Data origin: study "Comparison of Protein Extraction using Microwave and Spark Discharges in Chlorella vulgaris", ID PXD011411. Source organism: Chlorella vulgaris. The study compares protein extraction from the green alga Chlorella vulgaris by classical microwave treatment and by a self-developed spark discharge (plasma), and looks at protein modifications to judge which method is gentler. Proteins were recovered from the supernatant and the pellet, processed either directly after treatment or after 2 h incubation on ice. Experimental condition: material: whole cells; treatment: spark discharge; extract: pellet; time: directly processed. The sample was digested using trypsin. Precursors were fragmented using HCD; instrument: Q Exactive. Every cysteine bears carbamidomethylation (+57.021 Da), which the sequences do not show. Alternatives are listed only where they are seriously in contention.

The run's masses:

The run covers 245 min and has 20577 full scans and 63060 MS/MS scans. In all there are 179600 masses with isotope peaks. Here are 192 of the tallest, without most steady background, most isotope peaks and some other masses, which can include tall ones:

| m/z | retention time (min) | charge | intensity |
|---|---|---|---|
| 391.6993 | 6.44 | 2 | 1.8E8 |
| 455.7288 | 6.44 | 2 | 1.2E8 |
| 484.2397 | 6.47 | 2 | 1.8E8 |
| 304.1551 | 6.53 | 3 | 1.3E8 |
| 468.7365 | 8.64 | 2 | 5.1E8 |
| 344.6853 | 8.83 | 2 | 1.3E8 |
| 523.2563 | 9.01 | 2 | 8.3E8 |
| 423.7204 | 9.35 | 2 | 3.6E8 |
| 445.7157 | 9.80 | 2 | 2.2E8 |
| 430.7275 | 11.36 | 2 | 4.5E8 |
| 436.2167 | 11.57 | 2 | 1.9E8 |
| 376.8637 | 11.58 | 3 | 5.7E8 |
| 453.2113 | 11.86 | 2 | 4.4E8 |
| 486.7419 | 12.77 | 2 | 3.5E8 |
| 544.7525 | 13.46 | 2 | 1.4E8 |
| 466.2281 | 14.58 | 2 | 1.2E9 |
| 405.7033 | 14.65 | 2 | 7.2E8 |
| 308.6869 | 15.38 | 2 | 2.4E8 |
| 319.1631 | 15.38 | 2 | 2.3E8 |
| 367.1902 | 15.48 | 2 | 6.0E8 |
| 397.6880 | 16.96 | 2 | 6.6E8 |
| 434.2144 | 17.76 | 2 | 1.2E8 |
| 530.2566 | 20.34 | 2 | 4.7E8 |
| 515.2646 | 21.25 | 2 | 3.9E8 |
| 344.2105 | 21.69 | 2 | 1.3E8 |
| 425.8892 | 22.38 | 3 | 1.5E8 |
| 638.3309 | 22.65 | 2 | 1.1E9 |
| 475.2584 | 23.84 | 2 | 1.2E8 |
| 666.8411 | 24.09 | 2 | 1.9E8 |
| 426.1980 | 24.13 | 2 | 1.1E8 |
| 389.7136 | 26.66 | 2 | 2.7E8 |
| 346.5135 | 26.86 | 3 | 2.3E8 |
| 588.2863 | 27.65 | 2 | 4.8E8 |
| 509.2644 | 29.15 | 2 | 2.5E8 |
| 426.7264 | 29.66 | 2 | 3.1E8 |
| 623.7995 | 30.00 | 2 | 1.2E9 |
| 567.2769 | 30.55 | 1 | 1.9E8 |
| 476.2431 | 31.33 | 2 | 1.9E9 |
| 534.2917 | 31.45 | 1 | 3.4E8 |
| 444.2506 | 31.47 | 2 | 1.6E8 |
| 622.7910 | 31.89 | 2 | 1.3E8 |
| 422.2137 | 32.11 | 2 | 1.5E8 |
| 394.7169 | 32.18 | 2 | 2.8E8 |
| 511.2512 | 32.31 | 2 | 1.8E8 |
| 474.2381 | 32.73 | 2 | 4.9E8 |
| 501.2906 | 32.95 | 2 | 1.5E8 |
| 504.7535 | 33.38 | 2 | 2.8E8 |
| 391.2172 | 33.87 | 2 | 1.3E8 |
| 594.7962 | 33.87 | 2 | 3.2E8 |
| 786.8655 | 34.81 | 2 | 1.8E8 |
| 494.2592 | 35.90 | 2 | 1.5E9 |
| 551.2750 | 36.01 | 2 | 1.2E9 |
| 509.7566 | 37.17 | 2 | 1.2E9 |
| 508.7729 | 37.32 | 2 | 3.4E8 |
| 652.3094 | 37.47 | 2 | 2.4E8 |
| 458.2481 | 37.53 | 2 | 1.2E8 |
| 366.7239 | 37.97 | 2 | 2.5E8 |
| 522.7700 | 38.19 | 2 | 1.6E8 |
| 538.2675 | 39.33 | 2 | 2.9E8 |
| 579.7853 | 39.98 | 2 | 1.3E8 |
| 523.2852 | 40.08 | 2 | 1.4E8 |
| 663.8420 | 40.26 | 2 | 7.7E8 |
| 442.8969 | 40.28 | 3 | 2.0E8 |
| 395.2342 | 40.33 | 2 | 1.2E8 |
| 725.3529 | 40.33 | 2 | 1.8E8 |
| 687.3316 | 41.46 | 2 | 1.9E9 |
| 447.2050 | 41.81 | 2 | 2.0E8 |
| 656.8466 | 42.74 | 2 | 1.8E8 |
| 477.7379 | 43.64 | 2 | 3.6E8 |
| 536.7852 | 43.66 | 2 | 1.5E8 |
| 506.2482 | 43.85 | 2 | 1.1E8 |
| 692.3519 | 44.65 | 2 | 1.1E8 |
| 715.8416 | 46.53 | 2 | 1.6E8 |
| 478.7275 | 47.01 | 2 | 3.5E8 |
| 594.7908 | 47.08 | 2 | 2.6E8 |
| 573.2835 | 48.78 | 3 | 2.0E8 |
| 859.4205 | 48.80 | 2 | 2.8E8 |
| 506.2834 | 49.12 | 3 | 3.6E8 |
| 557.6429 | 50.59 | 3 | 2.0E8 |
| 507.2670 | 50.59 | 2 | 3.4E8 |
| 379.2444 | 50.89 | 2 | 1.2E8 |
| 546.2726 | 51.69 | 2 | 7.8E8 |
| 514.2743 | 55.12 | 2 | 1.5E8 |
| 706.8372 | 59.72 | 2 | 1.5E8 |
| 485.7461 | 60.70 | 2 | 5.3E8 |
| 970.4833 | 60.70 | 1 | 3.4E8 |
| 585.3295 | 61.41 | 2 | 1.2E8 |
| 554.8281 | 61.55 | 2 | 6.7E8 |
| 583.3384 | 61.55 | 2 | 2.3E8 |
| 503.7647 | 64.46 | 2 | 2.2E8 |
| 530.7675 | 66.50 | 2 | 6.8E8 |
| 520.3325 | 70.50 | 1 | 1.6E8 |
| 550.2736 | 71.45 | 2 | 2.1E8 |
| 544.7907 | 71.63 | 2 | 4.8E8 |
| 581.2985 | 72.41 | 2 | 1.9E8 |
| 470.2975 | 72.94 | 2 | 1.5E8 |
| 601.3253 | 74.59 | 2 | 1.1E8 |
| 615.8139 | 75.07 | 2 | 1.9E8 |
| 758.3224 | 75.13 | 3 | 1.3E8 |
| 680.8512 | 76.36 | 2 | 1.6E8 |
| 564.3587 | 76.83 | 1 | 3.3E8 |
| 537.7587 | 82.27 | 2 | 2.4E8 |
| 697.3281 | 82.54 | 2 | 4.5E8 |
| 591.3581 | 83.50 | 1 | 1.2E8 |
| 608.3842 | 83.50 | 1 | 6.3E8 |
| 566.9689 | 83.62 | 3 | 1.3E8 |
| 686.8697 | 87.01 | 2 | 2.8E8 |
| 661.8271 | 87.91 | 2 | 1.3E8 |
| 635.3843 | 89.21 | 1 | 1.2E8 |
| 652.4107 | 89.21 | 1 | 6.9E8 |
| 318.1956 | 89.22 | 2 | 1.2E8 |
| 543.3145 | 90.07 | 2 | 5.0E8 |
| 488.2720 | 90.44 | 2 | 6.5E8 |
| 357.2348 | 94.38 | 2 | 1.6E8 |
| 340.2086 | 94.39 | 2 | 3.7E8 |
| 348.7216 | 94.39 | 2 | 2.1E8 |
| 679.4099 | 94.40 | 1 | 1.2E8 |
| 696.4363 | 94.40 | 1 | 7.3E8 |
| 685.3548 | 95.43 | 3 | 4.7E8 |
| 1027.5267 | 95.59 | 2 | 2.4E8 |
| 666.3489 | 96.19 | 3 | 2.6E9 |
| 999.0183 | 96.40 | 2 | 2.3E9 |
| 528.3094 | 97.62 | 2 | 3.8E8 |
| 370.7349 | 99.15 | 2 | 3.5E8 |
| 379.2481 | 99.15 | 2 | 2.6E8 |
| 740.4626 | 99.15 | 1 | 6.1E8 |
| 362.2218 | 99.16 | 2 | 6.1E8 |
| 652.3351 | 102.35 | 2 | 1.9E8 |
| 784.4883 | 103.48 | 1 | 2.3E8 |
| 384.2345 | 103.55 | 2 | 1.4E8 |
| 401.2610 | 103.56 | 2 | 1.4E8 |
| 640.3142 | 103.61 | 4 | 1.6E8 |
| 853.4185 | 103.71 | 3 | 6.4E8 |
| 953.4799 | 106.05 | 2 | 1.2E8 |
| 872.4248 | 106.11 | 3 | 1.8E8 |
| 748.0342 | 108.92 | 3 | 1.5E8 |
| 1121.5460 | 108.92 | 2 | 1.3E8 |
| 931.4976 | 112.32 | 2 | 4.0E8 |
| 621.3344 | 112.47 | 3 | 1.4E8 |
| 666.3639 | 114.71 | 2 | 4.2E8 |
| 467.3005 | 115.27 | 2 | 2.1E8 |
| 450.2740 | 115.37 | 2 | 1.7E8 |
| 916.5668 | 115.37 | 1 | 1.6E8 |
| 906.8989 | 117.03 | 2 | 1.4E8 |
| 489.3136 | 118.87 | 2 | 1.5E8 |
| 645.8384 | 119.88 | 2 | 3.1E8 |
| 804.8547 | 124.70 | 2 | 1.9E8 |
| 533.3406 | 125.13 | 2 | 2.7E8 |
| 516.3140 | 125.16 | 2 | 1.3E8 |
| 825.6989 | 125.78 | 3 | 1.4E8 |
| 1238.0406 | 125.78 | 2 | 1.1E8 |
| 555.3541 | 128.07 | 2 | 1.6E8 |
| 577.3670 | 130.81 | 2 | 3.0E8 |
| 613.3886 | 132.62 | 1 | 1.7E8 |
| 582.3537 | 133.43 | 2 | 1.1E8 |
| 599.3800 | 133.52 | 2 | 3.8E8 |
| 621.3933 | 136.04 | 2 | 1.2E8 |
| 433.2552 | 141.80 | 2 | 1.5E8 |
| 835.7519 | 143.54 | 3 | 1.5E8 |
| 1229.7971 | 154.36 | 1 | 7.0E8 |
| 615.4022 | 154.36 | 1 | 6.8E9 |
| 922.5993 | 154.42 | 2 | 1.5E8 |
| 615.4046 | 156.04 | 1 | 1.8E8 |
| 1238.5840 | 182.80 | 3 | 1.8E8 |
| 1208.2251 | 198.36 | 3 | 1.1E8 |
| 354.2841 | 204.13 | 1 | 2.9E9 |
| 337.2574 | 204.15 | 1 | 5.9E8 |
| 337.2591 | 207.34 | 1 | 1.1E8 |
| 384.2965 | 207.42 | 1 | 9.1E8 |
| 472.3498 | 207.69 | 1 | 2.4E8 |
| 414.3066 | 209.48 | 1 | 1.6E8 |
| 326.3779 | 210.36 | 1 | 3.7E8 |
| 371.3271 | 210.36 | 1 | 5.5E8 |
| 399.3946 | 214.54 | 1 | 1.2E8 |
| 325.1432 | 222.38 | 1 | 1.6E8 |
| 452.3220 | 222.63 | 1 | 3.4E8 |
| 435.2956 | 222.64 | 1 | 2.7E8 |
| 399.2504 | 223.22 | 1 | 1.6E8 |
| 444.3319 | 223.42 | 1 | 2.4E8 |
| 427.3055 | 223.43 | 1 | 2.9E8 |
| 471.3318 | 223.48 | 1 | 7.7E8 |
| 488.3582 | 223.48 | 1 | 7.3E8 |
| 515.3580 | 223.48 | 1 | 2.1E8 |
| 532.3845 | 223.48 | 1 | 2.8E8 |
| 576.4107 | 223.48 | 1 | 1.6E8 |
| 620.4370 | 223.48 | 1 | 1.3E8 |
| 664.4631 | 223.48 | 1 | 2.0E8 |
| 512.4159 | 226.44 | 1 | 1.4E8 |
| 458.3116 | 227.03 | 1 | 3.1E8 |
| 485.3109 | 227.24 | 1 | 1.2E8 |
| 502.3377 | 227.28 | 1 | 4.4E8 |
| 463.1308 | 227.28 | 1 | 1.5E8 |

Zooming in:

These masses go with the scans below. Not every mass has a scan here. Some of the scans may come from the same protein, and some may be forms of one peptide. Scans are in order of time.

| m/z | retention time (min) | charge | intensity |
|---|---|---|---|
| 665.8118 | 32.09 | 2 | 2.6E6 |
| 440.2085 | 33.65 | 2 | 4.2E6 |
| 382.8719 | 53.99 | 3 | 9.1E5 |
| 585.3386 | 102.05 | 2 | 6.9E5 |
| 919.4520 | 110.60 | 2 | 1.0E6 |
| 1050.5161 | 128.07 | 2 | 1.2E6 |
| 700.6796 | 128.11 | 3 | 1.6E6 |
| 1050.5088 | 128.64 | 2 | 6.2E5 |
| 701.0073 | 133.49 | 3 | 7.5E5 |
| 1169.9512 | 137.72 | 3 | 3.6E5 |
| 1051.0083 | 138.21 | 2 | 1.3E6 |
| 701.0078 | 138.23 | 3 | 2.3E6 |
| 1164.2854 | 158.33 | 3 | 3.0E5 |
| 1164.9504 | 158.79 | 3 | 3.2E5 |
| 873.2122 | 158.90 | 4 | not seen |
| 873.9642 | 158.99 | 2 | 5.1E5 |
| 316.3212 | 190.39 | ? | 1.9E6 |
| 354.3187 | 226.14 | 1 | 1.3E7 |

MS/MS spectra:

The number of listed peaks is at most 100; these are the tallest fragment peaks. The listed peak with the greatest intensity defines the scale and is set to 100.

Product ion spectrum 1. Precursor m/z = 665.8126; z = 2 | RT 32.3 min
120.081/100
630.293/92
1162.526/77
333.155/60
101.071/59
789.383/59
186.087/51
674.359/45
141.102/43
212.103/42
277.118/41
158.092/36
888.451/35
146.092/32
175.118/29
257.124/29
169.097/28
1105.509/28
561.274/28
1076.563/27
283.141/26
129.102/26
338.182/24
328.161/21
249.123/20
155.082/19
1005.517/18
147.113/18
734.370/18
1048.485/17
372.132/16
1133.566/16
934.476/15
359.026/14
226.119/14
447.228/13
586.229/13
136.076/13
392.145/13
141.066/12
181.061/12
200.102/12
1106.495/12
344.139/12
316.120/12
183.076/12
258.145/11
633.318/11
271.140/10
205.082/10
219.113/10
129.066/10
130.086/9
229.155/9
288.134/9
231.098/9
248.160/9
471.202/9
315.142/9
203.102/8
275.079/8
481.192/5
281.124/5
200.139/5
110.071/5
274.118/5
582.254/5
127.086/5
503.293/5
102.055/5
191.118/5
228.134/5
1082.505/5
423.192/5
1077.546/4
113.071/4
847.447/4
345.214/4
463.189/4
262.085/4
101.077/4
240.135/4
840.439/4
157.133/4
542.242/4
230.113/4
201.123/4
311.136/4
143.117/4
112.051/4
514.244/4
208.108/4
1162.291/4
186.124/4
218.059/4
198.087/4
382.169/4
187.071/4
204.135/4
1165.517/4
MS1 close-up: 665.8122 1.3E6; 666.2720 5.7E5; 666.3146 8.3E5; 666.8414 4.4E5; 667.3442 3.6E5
Peptide call: APGGCVDINSGQR
Estimated probability: 0.99
From: Laccase (D9Q98_003623, A0A9D4YZ51)
Marked peaks: [(101.071, "imm Q"), (141.102, "a2"), (158.092, "y1-NH3"), (169.097, "b2"), (175.118, "y1"), (208.108, "b3-H2O"), (212.103, "internal PGG"), (226.119, "b3"), (275.079, "internal GGC"), (283.141, "b4"), (372.132, "internal PGGC"), (447.228, "y4"), (471.202, "internal PGGCV"), (514.244, "a6"), (542.242, "b6"), (561.274, "y5"), (586.229, "internal PGGCVD"), (630.293, "y12^2"), (674.359, "y6"), (789.383, "y7"), (888.451, "y8"), (1048.485, "y9"), (1105.509, "y10"), (1162.526, "y11")]

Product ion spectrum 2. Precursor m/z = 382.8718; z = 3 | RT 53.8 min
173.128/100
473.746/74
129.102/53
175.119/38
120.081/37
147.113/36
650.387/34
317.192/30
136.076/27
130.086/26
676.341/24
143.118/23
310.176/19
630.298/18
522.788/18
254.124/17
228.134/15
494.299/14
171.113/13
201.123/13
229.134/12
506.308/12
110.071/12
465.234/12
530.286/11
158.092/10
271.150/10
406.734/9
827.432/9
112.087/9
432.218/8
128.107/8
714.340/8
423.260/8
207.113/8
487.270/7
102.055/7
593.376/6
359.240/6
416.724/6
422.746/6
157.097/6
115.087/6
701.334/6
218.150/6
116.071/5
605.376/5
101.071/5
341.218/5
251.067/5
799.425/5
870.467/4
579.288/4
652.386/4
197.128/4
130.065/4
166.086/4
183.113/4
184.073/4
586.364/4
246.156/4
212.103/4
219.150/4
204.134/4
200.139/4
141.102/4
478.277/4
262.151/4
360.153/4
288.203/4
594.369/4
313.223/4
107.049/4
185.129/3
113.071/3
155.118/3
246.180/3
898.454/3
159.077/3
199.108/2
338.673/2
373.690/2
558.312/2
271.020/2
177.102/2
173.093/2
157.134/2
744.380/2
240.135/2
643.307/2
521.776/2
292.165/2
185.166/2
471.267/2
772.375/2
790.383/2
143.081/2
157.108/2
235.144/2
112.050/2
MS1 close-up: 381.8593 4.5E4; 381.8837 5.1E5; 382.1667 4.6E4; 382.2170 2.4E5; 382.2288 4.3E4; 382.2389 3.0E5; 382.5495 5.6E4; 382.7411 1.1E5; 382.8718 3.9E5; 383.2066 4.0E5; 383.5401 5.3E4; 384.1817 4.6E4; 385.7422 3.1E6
Peptide call: SLNRPFDAAR
Estimated probability: 0.99
From: Laccase (D9Q98_003623, A0A9D4YZ51)
Marked peaks: [(112.087, "imm R-NH3"), (120.081, "imm F"), (157.108, "y1-H2O"), (158.092, "y1-NH3"), (173.128, "a2"), (175.119, "y1"), (183.113, "b2-H2O"), (201.123, "b2"), (246.156, "y2"), (317.192, "y3"), (338.673, "y6^2"), (360.153, "internal PFD"), (416.724, "y7^2"), (432.218, "y4"), (465.234, "y8-NH3^2"), (471.267, "b4"), (473.746, "y8^2"), (521.776, "y9-NH3^2"), (530.286, "y9^2"), (579.288, "y5"), (676.341, "y6")]

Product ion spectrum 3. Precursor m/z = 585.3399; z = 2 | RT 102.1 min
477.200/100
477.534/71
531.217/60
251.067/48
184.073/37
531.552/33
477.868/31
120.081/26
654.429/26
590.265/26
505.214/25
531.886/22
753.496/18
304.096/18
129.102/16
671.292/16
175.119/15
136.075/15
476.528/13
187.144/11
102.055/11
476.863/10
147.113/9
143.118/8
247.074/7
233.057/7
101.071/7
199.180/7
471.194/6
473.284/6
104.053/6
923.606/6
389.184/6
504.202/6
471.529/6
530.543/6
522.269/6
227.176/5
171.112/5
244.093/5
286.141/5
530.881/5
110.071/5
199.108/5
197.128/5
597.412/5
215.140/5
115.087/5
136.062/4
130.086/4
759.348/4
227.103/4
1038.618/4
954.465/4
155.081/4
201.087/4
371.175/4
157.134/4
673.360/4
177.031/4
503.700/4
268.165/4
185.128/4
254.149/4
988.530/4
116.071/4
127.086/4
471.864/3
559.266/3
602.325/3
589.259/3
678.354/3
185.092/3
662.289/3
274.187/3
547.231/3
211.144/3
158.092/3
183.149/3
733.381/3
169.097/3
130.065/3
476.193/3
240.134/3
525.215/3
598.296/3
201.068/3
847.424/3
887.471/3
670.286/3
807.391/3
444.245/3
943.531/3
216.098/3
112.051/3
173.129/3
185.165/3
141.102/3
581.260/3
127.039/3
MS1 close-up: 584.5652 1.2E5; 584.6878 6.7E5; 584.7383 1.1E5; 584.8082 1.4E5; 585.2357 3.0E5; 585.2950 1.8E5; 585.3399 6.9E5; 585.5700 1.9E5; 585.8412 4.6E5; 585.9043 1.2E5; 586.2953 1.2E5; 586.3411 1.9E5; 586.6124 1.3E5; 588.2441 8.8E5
Peptide call: MDGLVGPLIVR
Estimated probability: 0.90
From: Laccase (D9Q98_003623, A0A9D4YZ51)
Marked peaks: [(104.053, "imm M"), (158.092, "y1-NH3"), (175.119, "y1"), (247.074, "b2"), (274.187, "y2"), (304.096, "b3"), (597.412, "y5"), (654.429, "y6"), (753.496, "y7"), (923.606, "y9"), (1038.618, "y10")]

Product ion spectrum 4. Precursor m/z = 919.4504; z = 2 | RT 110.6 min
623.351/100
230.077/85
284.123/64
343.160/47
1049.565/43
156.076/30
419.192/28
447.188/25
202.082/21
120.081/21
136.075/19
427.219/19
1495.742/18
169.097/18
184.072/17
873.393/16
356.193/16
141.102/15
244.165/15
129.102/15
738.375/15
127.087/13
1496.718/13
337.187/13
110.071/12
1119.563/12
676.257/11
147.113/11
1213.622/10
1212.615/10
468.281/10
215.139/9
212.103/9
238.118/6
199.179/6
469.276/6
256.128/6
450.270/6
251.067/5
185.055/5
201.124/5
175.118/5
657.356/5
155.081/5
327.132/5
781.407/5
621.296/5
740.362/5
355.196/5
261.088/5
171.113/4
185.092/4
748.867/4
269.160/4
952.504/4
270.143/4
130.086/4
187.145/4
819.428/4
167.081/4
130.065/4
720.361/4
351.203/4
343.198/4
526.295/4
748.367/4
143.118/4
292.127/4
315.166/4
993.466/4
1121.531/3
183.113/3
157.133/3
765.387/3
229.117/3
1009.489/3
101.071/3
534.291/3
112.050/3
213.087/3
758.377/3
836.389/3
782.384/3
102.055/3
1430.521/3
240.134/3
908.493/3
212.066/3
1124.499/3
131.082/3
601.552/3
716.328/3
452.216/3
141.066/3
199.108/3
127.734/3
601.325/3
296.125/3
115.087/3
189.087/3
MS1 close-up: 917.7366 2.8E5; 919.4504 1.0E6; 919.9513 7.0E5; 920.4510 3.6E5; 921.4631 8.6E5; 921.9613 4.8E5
Peptide call: NDIPADYPTIDPGISIH
Estimated probability: 0.99
From: Laccase (D9Q98_003623, A0A9D4YZ51)
Marked peaks: [(110.071, "imm H"), (127.087, "internal PG-CO"), (136.075, "imm Y"), (141.102, "internal PA-CO"), (143.118, "internal GI-CO"), (155.081, "internal PG"), (156.076, "y1"), (169.097, "internal PA"), (171.113, "internal GI"), (183.113, "internal IS-H2O"), (185.092, "internal DP-CO"), (187.145, "internal TI-CO"), (199.108, "internal PT"), (201.124, "internal IS"), (202.082, "a2"), (212.066, "b2-H2O"), (213.087, "internal DP"), (215.139, "internal TI"), (229.117, "internal DI"), (230.077, "b2"), (269.160, "y2"), (284.123, "internal PAD"), (315.166, "a3"), (343.160, "b3"), (355.196, "internal PGIS"), (356.193, "y3"), (427.219, "internal PTID"), (447.188, "internal PADY"), (468.281, "internal PGISI"), (469.276, "y4"), (526.295, "y5"), (623.351, "y6"), (720.361, "y7-H2O"), (738.375, "y7"), (748.367, "y14^2"), (748.867, "y14^2 iso1"), (952.504, "y9"), (1049.565, "y10"), (1212.615, "y11"), (1213.622, "y11 iso1"), (1495.742, "y14")]

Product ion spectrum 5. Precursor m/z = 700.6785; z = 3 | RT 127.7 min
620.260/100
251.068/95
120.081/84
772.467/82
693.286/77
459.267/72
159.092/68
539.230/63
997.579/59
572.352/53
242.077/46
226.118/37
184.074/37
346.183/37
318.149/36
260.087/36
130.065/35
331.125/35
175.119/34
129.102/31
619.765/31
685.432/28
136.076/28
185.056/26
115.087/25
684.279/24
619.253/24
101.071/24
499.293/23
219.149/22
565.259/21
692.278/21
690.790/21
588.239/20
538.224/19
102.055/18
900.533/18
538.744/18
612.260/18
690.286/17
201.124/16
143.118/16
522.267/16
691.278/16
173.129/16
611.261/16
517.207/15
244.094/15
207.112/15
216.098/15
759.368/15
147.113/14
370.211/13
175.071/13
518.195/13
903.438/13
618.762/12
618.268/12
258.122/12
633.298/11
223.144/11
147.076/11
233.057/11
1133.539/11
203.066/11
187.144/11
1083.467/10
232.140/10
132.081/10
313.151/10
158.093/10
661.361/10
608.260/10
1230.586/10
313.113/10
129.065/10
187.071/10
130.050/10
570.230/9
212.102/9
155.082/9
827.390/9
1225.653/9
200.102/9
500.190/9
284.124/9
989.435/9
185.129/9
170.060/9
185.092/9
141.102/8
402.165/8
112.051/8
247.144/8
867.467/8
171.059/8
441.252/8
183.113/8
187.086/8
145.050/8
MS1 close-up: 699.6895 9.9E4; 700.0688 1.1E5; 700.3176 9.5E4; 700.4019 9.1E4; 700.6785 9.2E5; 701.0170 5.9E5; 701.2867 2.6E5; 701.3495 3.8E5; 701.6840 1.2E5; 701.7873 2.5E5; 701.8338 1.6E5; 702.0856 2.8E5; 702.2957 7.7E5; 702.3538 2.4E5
Peptide call: DSGAWAWTNNPQSLLINGR
Estimated probability: 0.99
From: Laccase (D9Q98_003623, A0A9D4YZ51)
Marked peaks: [(101.071, "imm Q"), (158.093, "y1-NH3"), (159.092, "imm W"), (175.071, "a2"), (175.119, "y1"), (185.056, "b2-H2O"), (203.066, "b2"), (216.098, "internal SGA"), (232.140, "y2"), (242.077, "b3-H2O"), (260.087, "b3"), (313.113, "b4-H2O"), (313.151, "internal PQS"), (331.125, "b4"), (346.183, "y3"), (459.267, "y4"), (499.293, "y9^2"), (517.207, "b5"), (570.230, "b6-H2O"), (572.352, "y5"), (588.239, "b6"), (685.432, "y6"), (772.467, "y7"), (900.533, "y8"), (997.579, "y9")]

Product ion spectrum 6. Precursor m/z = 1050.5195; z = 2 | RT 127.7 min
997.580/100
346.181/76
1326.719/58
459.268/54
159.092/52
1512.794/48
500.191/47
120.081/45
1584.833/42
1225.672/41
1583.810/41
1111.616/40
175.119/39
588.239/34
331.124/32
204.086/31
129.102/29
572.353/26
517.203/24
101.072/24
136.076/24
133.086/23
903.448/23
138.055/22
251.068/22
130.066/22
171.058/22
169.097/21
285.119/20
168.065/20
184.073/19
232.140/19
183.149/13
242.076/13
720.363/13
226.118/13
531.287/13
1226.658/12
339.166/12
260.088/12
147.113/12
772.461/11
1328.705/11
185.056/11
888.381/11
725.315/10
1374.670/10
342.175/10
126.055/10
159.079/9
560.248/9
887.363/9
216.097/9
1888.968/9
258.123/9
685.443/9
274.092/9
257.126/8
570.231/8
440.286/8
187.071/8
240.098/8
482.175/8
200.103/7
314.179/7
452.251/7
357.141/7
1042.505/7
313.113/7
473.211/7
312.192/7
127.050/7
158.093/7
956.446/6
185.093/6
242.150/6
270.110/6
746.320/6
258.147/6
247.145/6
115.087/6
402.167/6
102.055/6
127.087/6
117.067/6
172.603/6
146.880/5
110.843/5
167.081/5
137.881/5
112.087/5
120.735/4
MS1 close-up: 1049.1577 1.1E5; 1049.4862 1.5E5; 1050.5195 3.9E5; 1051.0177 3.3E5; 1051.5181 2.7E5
Same neutral mass as scan 5, at another charge and at about the same time. Recurring here: scan 5's y1, y2, y3, y4, y5, y6, y7 and y9.
Peptide call: DSGAWAWTNNPQSLLINGR
Estimated probability: 0.99
From: Laccase (D9Q98_003623, A0A9D4YZ51)
Marked peaks: [(101.072, "imm Q"), (112.087, "imm R-NH3"), (158.093, "y1-NH3"), (159.092, "imm W"), (175.119, "y1"), (185.056, "b2-H2O"), (216.097, "internal TN"), (226.118, "internal PQ"), (232.140, "y2"), (242.076, "b3-H2O"), (258.123, "internal AW"), (260.088, "b3"), (313.113, "b4-H2O"), (331.124, "b4"), (346.181, "y3"), (459.268, "y4"), (473.211, "internal AWTN"), (517.203, "b5"), (560.248, "a6"), (570.231, "b6-H2O"), (572.353, "y5"), (588.239, "b6"), (685.443, "y6"), (772.461, "y7"), (997.580, "y9"), (1111.616, "y10"), (1225.672, "y11"), (1326.719, "y12"), (1512.794, "y13"), (1583.810, "y14")]

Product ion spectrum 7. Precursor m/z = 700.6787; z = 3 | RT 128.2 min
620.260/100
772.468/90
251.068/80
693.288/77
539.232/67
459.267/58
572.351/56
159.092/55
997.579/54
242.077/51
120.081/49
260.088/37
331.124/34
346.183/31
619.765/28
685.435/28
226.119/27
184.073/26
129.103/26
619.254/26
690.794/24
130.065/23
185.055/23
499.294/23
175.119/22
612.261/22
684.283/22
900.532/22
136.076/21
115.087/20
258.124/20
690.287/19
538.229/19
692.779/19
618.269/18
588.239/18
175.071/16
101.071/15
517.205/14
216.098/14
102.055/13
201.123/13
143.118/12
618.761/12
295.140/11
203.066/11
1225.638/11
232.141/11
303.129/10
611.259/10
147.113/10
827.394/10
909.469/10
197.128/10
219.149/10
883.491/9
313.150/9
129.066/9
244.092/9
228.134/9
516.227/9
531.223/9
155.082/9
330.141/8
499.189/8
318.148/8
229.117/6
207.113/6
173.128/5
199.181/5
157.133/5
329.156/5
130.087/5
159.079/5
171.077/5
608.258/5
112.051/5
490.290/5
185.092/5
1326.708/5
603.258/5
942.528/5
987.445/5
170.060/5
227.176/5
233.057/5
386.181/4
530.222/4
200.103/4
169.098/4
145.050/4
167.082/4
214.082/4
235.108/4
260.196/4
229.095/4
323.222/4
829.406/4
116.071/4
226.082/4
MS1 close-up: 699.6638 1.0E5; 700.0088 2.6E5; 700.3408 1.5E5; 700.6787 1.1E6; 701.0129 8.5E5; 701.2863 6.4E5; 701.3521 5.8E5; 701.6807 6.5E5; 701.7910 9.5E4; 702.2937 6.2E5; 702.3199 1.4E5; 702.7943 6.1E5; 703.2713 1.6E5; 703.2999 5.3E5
The same precursor as scan 5. The peaks in common include that scan's y3, y4, y5, y6, y7, y8, y9 and y9^2.
Peptide call: DSGAWAWTNNPQSLLINGR
Estimated probability: 0.99
From: Laccase (D9Q98_003623, A0A9D4YZ51)
Marked peaks: [(101.071, "imm Q"), (159.092, "imm W"), (175.071, "a2"), (175.119, "y1"), (185.055, "b2-H2O"), (203.066, "b2"), (216.098, "internal SGA"), (232.141, "y2"), (242.077, "b3-H2O"), (260.088, "b3"), (295.140, "internal PQS-H2O"), (303.129, "a4"), (313.150, "internal PQS"), (329.156, "y3-NH3"), (330.141, "internal TNN"), (331.124, "b4"), (346.183, "y3"), (386.181, "internal GAWA"), (459.267, "y4"), (490.290, "y9-H2O^2"), (499.189, "b5-H2O"), (499.294, "y9^2"), (517.205, "b5"), (572.351, "y5"), (588.239, "b6"), (685.435, "y6"), (772.468, "y7"), (883.491, "y8-NH3"), (900.532, "y8"), (997.579, "y9"), (1326.708, "y12")]

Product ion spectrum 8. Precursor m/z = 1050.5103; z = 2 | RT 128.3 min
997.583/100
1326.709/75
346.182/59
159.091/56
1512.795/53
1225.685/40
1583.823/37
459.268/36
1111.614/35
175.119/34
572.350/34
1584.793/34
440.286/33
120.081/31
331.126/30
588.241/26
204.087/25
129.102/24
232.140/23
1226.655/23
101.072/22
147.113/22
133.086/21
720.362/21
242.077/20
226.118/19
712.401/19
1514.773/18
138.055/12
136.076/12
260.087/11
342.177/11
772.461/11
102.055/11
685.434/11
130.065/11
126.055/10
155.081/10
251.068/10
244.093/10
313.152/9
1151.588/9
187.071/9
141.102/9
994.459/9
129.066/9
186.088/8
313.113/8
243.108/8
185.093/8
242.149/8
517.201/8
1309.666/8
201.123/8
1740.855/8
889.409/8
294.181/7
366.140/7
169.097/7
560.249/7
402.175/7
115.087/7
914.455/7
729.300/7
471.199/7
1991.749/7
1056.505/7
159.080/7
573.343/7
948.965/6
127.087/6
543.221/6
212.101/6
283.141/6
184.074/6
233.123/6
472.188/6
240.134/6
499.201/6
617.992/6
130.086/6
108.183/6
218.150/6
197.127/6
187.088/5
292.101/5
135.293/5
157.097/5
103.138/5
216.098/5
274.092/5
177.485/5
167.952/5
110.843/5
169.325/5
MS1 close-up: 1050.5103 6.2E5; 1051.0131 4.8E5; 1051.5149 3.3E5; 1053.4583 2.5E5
The same neutral mass as scan 5, at another charge. Shared peaks include scan 5's y1, y2, y3, y4, y5, y6, y7 and y9.
Peptide call: DSGAWAWTNNPQSLLINGR
Estimated probability: 0.90
From: Laccase (D9Q98_003623, A0A9D4YZ51)
Marked peaks: [(101.072, "imm Q"), (129.066, "internal GA"), (159.091, "imm W"), (175.119, "y1"), (201.123, "internal SL"), (212.101, "internal NP"), (216.098, "internal TN"), (226.118, "internal PQ"), (232.140, "y2"), (242.077, "b3-H2O"), (260.087, "b3"), (313.113, "b4-H2O"), (313.152, "internal PQS"), (331.126, "b4"), (346.182, "y3"), (402.175, "internal WTN"), (459.268, "y4"), (517.201, "b5"), (560.249, "a6"), (572.350, "y5"), (588.241, "b6"), (685.434, "y6"), (772.461, "y7"), (997.583, "y9"), (1111.614, "y10"), (1309.666, "y12-NH3"), (1326.709, "y12"), (1512.795, "y13"), (1583.823, "y14")]

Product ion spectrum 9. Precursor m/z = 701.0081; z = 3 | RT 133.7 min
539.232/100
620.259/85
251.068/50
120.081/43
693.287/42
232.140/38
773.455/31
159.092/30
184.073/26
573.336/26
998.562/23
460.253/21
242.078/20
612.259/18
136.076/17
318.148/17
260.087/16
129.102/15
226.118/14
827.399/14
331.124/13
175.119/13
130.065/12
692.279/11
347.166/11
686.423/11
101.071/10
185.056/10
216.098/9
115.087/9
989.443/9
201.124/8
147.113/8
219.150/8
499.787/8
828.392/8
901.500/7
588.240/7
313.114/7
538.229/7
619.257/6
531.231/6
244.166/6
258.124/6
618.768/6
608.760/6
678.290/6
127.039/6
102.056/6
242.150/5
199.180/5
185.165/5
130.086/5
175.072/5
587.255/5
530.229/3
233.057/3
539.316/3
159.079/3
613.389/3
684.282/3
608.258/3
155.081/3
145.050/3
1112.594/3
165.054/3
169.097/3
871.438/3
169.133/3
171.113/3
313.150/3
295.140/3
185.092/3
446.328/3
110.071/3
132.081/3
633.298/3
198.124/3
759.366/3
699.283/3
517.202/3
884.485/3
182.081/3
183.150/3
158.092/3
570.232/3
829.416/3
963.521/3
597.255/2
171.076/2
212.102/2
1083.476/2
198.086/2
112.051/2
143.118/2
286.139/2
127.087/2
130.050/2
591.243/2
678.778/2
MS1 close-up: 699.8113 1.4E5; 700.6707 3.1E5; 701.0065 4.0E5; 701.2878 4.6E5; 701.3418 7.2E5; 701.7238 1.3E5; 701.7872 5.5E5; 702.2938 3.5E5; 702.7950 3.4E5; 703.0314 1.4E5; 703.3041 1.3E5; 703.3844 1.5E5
Compared with scan 6, this peptide measures about 0.98 Da heavier. Shared peaks include that scan's b3, b4, b5, b6, y1 and y2. Shifted by that mass: that scan's y3 to 347.166, y4 to 460.253, y5 to 573.336, y6 to 686.423, y7 to 773.455.
Peptide call: DSGAWAWTNNPQSLLIN[Deamidated]GR
Estimated probability: 0.99
From: Laccase (D9Q98_003623, A0A9D4YZ51)
Marked peaks: [(101.071, "imm Q"), (158.092, "y1-NH3"), (159.092, "imm W"), (175.072, "a2"), (175.119, "y1"), (185.056, "b2-H2O"), (198.086, "internal SGA-H2O"), (216.098, "internal SGA"), (232.140, "y2"), (242.078, "b3-H2O"), (260.087, "b3"), (286.139, "internal IN[Deamidated]G"), (295.140, "internal PQS-H2O"), (313.114, "b4-H2O"), (313.150, "internal PQS"), (331.124, "b4"), (347.166, "y3"), (460.253, "y4"), (499.787, "y9^2"), (517.202, "b5"), (539.316, "internal PQSLL"), (570.232, "b6-H2O"), (573.336, "y5"), (588.240, "b6"), (686.423, "y6"), (773.455, "y7"), (884.485, "y8-NH3"), (901.500, "y8"), (998.562, "y9"), (1112.594, "y10")]

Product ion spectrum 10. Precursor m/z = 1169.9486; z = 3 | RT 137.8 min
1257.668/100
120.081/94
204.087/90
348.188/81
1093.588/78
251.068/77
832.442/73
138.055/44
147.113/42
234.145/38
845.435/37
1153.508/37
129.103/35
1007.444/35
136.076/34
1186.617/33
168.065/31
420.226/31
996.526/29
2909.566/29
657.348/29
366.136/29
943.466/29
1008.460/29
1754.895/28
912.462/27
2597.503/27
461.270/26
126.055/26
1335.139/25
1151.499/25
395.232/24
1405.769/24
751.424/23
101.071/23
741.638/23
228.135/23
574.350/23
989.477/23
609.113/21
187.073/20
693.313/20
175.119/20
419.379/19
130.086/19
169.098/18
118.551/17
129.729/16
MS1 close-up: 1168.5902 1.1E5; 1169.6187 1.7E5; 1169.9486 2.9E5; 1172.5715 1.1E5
Peptide call: LPTTPPPQPGTVAPWTTEQTAQIVM[Oxidation]SSVLLNSK selected as M+2
Estimated probability: 0.90
From: a variant or close relative of Laccase (D9Q98_003623, A0A9D4YZ51)
Marked peaks: [(101.071, "imm Q"), (129.103, "y1-H2O"), (130.086, "y1-NH3"), (147.113, "y1"), (234.145, "y2"), (348.188, "y3"), (395.232, "b4-H2O"), (420.226, "internal PPPQ"), (461.270, "y4"), (574.350, "y5"), (832.442, "b8"), (1093.588, "y10"), (1257.668, "b13"), (1405.769, "y13")]

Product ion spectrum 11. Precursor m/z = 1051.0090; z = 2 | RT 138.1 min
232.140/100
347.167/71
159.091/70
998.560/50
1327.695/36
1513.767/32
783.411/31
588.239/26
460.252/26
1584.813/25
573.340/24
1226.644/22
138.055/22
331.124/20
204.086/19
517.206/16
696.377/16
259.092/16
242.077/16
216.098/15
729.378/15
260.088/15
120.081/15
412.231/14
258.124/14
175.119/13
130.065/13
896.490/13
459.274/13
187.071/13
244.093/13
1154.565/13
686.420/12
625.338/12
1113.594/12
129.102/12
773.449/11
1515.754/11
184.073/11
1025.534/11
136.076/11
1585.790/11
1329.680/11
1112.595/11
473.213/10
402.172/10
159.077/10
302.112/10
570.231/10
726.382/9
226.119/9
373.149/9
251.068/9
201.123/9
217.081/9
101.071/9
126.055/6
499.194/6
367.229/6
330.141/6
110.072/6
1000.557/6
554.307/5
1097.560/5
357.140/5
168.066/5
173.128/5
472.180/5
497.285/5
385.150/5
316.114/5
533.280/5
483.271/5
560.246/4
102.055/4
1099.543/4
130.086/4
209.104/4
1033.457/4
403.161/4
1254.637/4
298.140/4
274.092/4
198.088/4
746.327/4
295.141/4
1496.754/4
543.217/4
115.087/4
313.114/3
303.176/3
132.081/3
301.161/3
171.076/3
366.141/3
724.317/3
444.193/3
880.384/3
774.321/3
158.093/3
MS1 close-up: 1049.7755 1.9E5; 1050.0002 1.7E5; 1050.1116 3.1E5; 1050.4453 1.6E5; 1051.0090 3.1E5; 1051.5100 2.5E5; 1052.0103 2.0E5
The same neutral mass as scan 9, in a different charge state, but 4 min later. Shared peaks include scan 9's y2, y3, y4, y5, y6, y7, y9 and y10.
Peptide call: DSGAWAWTNNPQSLLIN[Deamidated]GR
Estimated probability: 0.99
From: Laccase (D9Q98_003623, A0A9D4YZ51)
Marked peaks: [(101.071, "imm Q"), (158.093, "y1-NH3"), (159.091, "imm W"), (173.128, "internal SL-CO"), (175.119, "y1"), (198.088, "internal TN-H2O"), (201.123, "internal SL"), (216.098, "internal TN"), (226.119, "internal PQ"), (232.140, "y2"), (242.077, "b3-H2O"), (258.124, "internal AW"), (260.088, "b3"), (313.114, "b4-H2O"), (330.141, "y3-NH3"), (331.124, "b4"), (347.167, "y3"), (460.252, "y4"), (473.213, "internal AWTN"), (499.194, "b5-H2O"), (517.206, "b5"), (560.246, "a6"), (570.231, "b6-H2O"), (573.340, "y5"), (588.239, "b6"), (686.420, "y6"), (746.327, "a7"), (773.449, "y7"), (774.321, "b7"), (998.560, "y9"), (1112.595, "y10"), (1113.594, "y10 iso1"), (1226.644, "y11"), (1327.695, "y12"), (1496.754, "y13-NH3"), (1513.767, "y13"), (1584.813, "y14")]

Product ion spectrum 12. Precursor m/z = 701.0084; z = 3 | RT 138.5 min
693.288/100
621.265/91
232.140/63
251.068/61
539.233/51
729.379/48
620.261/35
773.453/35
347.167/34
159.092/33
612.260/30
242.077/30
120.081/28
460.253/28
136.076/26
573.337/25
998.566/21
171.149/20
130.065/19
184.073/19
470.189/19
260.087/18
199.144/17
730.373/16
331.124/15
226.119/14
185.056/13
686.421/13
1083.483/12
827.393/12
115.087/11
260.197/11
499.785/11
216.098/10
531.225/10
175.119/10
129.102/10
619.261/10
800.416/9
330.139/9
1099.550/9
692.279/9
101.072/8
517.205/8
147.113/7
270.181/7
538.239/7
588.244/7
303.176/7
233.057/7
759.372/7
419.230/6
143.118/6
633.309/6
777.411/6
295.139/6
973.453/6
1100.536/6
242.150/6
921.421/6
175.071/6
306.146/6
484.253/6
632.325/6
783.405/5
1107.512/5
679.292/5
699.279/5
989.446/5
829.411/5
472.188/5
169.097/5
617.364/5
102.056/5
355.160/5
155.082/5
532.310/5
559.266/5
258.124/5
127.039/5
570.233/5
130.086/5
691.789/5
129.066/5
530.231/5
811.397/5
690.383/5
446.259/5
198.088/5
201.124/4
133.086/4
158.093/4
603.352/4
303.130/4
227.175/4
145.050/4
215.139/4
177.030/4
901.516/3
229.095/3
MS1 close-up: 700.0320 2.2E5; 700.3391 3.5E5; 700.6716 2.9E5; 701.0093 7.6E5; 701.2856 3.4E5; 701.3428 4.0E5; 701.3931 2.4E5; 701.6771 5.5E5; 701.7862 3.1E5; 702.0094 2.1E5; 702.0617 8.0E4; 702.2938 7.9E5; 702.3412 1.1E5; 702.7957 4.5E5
Same neutral mass as scan 11, at another charge and at about the same time. The peaks in common include that scan's y1, y2, y3, y4, y5, y6, y7 and y9.
Peptide call: DSGAWAWTNNPQSLLIN[Deamidated]GR
Estimated probability: 0.99
From: Laccase (D9Q98_003623, A0A9D4YZ51)
Marked peaks: [(101.072, "imm Q"), (158.093, "y1-NH3"), (159.092, "imm W"), (175.071, "a2"), (175.119, "y1"), (185.056, "b2-H2O"), (198.088, "internal SGA-H2O"), (216.098, "internal SGA"), (232.140, "y2"), (242.077, "b3-H2O"), (260.087, "b3"), (303.130, "a4"), (330.139, "y3-NH3"), (331.124, "b4"), (347.167, "y3"), (460.253, "y4"), (499.785, "y9^2"), (517.205, "b5"), (570.233, "b6-H2O"), (573.337, "y5"), (588.244, "b6"), (686.421, "y6"), (773.453, "y7"), (901.516, "y8"), (998.566, "y9")]

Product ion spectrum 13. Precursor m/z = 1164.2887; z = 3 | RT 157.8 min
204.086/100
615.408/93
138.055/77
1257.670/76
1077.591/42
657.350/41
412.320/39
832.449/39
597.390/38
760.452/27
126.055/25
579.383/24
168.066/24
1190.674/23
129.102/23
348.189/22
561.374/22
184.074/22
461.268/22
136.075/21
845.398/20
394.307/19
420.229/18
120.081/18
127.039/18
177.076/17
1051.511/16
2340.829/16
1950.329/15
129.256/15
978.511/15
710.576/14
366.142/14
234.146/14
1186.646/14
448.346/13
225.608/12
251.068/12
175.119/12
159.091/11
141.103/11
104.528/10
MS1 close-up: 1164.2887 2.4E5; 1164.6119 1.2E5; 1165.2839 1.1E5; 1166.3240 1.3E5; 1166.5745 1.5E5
Peptide call: LPTTPPPQPGTVAPWTTEQTAQIVMSSVLLNSK selected as M+1
Estimated probability: 0.85
From: a variant or close relative of Laccase (D9Q98_003623, A0A9D4YZ51)
Marked peaks: [(129.102, "y1-H2O"), (159.091, "imm W"), (234.146, "y2"), (348.189, "y3"), (461.268, "y4"), (760.452, "y7"), (832.449, "b8"), (978.511, "y9"), (1077.591, "y10"), (1186.646, "b12"), (1190.674, "y11"), (1257.670, "b13")]

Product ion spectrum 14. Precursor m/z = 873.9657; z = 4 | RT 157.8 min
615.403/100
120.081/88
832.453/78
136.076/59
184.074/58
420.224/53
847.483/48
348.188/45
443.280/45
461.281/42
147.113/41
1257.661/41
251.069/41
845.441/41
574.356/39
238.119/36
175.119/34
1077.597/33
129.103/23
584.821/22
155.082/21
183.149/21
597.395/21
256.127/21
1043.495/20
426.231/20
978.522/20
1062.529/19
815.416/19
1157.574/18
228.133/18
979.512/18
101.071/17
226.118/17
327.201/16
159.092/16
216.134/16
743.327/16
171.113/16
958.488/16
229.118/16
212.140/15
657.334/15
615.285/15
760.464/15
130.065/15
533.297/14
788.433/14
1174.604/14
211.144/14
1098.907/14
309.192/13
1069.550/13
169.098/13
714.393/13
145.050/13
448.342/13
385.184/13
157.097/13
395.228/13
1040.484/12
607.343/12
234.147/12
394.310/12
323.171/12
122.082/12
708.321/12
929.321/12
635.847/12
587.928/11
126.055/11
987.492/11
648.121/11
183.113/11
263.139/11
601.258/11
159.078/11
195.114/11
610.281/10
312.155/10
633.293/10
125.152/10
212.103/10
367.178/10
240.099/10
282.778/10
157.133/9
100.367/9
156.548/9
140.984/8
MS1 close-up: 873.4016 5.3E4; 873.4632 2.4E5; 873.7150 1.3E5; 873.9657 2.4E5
Peptide call: LPTTPPPQPGTVAPWTTEQTAQIVMSSVLLNSK selected as M+3
Estimated probability: 0.90
From: a variant or close relative of Laccase (D9Q98_003623, A0A9D4YZ51)
Marked peaks: [(101.071, "imm Q"), (129.103, "y1-H2O"), (147.113, "y1"), (159.092, "imm W"), (183.149, "a2"), (211.144, "b2"), (216.134, "y2-H2O"), (234.147, "y2"), (238.119, "internal PGT-H2O"), (256.127, "internal PGT"), (323.171, "internal PPQ"), (348.188, "y3"), (367.178, "internal PWT-H2O"), (385.184, "internal PWT"), (395.228, "b4-H2O"), (420.224, "internal PPPQ"), (461.281, "y4"), (574.356, "y5"), (607.343, "b6"), (760.464, "y7"), (815.416, "b8-NH3"), (832.453, "b8"), (847.483, "y8"), (978.522, "y9"), (1069.550, "b11-H2O"), (1077.597, "y10"), (1257.661, "b13")]

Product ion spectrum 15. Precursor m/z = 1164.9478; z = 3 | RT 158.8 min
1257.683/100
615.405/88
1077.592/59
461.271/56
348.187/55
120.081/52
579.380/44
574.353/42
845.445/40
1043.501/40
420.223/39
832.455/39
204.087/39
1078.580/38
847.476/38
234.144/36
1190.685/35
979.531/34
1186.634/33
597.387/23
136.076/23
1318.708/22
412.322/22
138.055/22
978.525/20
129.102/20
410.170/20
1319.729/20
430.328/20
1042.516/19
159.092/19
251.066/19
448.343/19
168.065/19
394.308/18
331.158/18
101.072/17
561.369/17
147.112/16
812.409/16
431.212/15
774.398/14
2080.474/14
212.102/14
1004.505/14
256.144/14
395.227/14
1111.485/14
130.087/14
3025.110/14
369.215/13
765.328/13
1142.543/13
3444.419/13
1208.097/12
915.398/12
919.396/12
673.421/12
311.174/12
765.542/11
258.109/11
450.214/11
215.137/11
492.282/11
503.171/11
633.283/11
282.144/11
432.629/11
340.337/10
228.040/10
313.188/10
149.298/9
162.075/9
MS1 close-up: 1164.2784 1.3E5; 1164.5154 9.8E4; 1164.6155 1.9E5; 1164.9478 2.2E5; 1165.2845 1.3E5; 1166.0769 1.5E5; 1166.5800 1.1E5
Peptide call: LPTTPPPQPGTVAPWTTEQTAQ[Deamidated]IVMSSVLLNSK selected as M+2
Estimated probability: 0.50
Other contenders: LPTTPPPQPGTVAPWTTEQTAQIVMSSVLLNSK selected as M+3 (0.35)
From: a variant or close relative of Laccase (D9Q98_003623, A0A9D4YZ51)
Marked peaks for the leading candidate: [(101.072, "imm Q"), (129.102, "y1-H2O"), (130.087, "y1-NH3"), (147.112, "y1"), (159.092, "imm W"), (234.144, "y2"), (331.158, "y3-NH3"), (348.187, "y3"), (369.215, "internal TVAP"), (395.227, "b4-H2O"), (420.223, "internal PPPQ"), (461.271, "y4"), (492.282, "b5-H2O"), (574.353, "y5"), (673.421, "y6"), (832.455, "b8"), (847.476, "y8"), (978.525, "y9"), (979.531, "y9 iso1"), (1077.592, "y10"), (1186.634, "b12"), (1190.685, "y11"), (1257.683, "b13"), (1319.729, "y12")]

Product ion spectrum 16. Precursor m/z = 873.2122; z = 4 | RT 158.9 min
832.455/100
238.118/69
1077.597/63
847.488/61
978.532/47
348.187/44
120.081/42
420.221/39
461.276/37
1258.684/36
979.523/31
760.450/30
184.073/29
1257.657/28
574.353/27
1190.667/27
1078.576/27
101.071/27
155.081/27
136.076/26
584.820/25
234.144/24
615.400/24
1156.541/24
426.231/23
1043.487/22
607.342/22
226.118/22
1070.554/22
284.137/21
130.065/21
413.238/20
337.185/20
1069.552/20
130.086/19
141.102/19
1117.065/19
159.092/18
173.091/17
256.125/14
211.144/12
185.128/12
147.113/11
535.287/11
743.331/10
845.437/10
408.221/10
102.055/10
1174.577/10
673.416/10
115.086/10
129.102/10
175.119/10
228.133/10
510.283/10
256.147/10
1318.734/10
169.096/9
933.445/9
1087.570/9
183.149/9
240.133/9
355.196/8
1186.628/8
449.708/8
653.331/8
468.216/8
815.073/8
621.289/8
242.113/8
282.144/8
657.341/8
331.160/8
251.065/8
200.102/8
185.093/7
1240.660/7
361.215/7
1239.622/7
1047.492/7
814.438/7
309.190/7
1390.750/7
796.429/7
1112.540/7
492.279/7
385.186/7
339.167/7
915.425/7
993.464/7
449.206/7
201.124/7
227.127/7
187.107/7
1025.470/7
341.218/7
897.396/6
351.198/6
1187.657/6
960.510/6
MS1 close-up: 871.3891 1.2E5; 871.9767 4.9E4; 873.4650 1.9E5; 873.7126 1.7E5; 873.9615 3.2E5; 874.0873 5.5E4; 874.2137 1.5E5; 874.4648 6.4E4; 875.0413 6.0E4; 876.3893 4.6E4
Peptide call: LPTTPPPQPGTVAPWTTEQTAQIVMSSVLLNSK
Estimated probability: 0.99
From: a variant or close relative of Laccase (D9Q98_003623, A0A9D4YZ51)
Marked peaks: [(101.071, "imm Q"), (102.055, "imm E"), (129.102, "y1-H2O"), (130.086, "y1-NH3"), (141.102, "internal AP-CO"), (147.113, "y1"), (155.081, "internal PG"), (159.092, "imm W"), (169.096, "internal AP"), (173.091, "internal TA"), (183.149, "a2"), (187.107, "internal SV"), (200.102, "internal AQ"), (201.124, "internal TV"), (211.144, "b2"), (226.118, "internal PQ"), (228.133, "internal LN"), (234.144, "y2"), (284.137, "internal PW"), (331.160, "y3-NH3"), (341.218, "internal QIV"), (348.187, "y3"), (355.196, "internal PGTV"), (385.186, "internal PWT"), (413.238, "b4"), (420.221, "internal PPPQ"), (426.231, "internal PGTVA"), (461.276, "y4"), (492.279, "b5-H2O"), (510.283, "b5"), (574.353, "y5"), (607.342, "b6"), (673.416, "y6"), (743.331, "internal PWTTEQ"), (760.450, "y7"), (814.438, "b8-H2O"), (832.455, "b8"), (847.488, "y8"), (960.510, "y9-H2O"), (978.532, "y9"), (1069.552, "b11-H2O"), (1070.554, "b11-NH3"), (1077.597, "y10"), (1087.570, "b11"), (1117.065, "y20^2"), (1186.628, "b12"), (1190.667, "y11"), (1240.660, "b13-NH3"), (1318.734, "y12")]

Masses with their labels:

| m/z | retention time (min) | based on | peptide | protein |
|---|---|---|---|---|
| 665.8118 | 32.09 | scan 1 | APGGCVDINSGQR | Laccase (A0A9D4YZ51) |
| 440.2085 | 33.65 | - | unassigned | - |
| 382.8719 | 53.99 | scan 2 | SLNRPFDAAR | Laccase (A0A9D4YZ51) |
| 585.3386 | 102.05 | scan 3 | MDGLVGPLIVR | Laccase (A0A9D4YZ51) |
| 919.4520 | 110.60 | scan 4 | NDIPADYPTIDPGISIH | Laccase (A0A9D4YZ51) |
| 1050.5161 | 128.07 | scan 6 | DSGAWAWTNNPQSLLINGR | Laccase (A0A9D4YZ51) |
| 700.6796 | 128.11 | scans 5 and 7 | DSGAWAWTNNPQSLLINGR | Laccase (A0A9D4YZ51) |
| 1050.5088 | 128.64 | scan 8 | DSGAWAWTNNPQSLLINGR | Laccase (A0A9D4YZ51) |
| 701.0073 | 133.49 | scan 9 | DSGAWAWTNNPQSLLIN[Deamidated]GR | Laccase (A0A9D4YZ51) |
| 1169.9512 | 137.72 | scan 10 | LPTTPPPQPGTVAPWTTEQTAQIVM[Oxidation]SSVLLNSK selected as M+2 | a variant or close relative of Laccase (A0A9D4YZ51) |
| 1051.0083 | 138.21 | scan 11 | DSGAWAWTNNPQSLLIN[Deamidated]GR | Laccase (A0A9D4YZ51) |
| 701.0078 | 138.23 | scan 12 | DSGAWAWTNNPQSLLIN[Deamidated]GR | Laccase (A0A9D4YZ51) |
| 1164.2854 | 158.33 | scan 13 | LPTTPPPQPGTVAPWTTEQTAQIVMSSVLLNSK selected as M+1 | a variant or close relative of Laccase (A0A9D4YZ51) |
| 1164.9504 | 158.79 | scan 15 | LPTTPPPQPGTVAPWTTEQTAQ[Deamidated]IVMSSVLLNSK selected as M+2 (uncertain) | a variant or close relative of Laccase (A0A9D4YZ51) |
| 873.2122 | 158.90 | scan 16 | LPTTPPPQPGTVAPWTTEQTAQIVMSSVLLNSK | a variant or close relative of Laccase (A0A9D4YZ51) |
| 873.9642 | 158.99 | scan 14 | LPTTPPPQPGTVAPWTTEQTAQIVMSSVLLNSK selected as M+3 | a variant or close relative of Laccase (A0A9D4YZ51) |
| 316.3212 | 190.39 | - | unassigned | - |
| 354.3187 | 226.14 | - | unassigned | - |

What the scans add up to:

- Scans 1, 2, 3, 4, 5, 6, 7, 8, 9, 10, 11, 12, 13, 14, 15 and 16: 6 peptides of Laccase (D9Q98_003623, A0A9D4YZ51) or of its close relatives.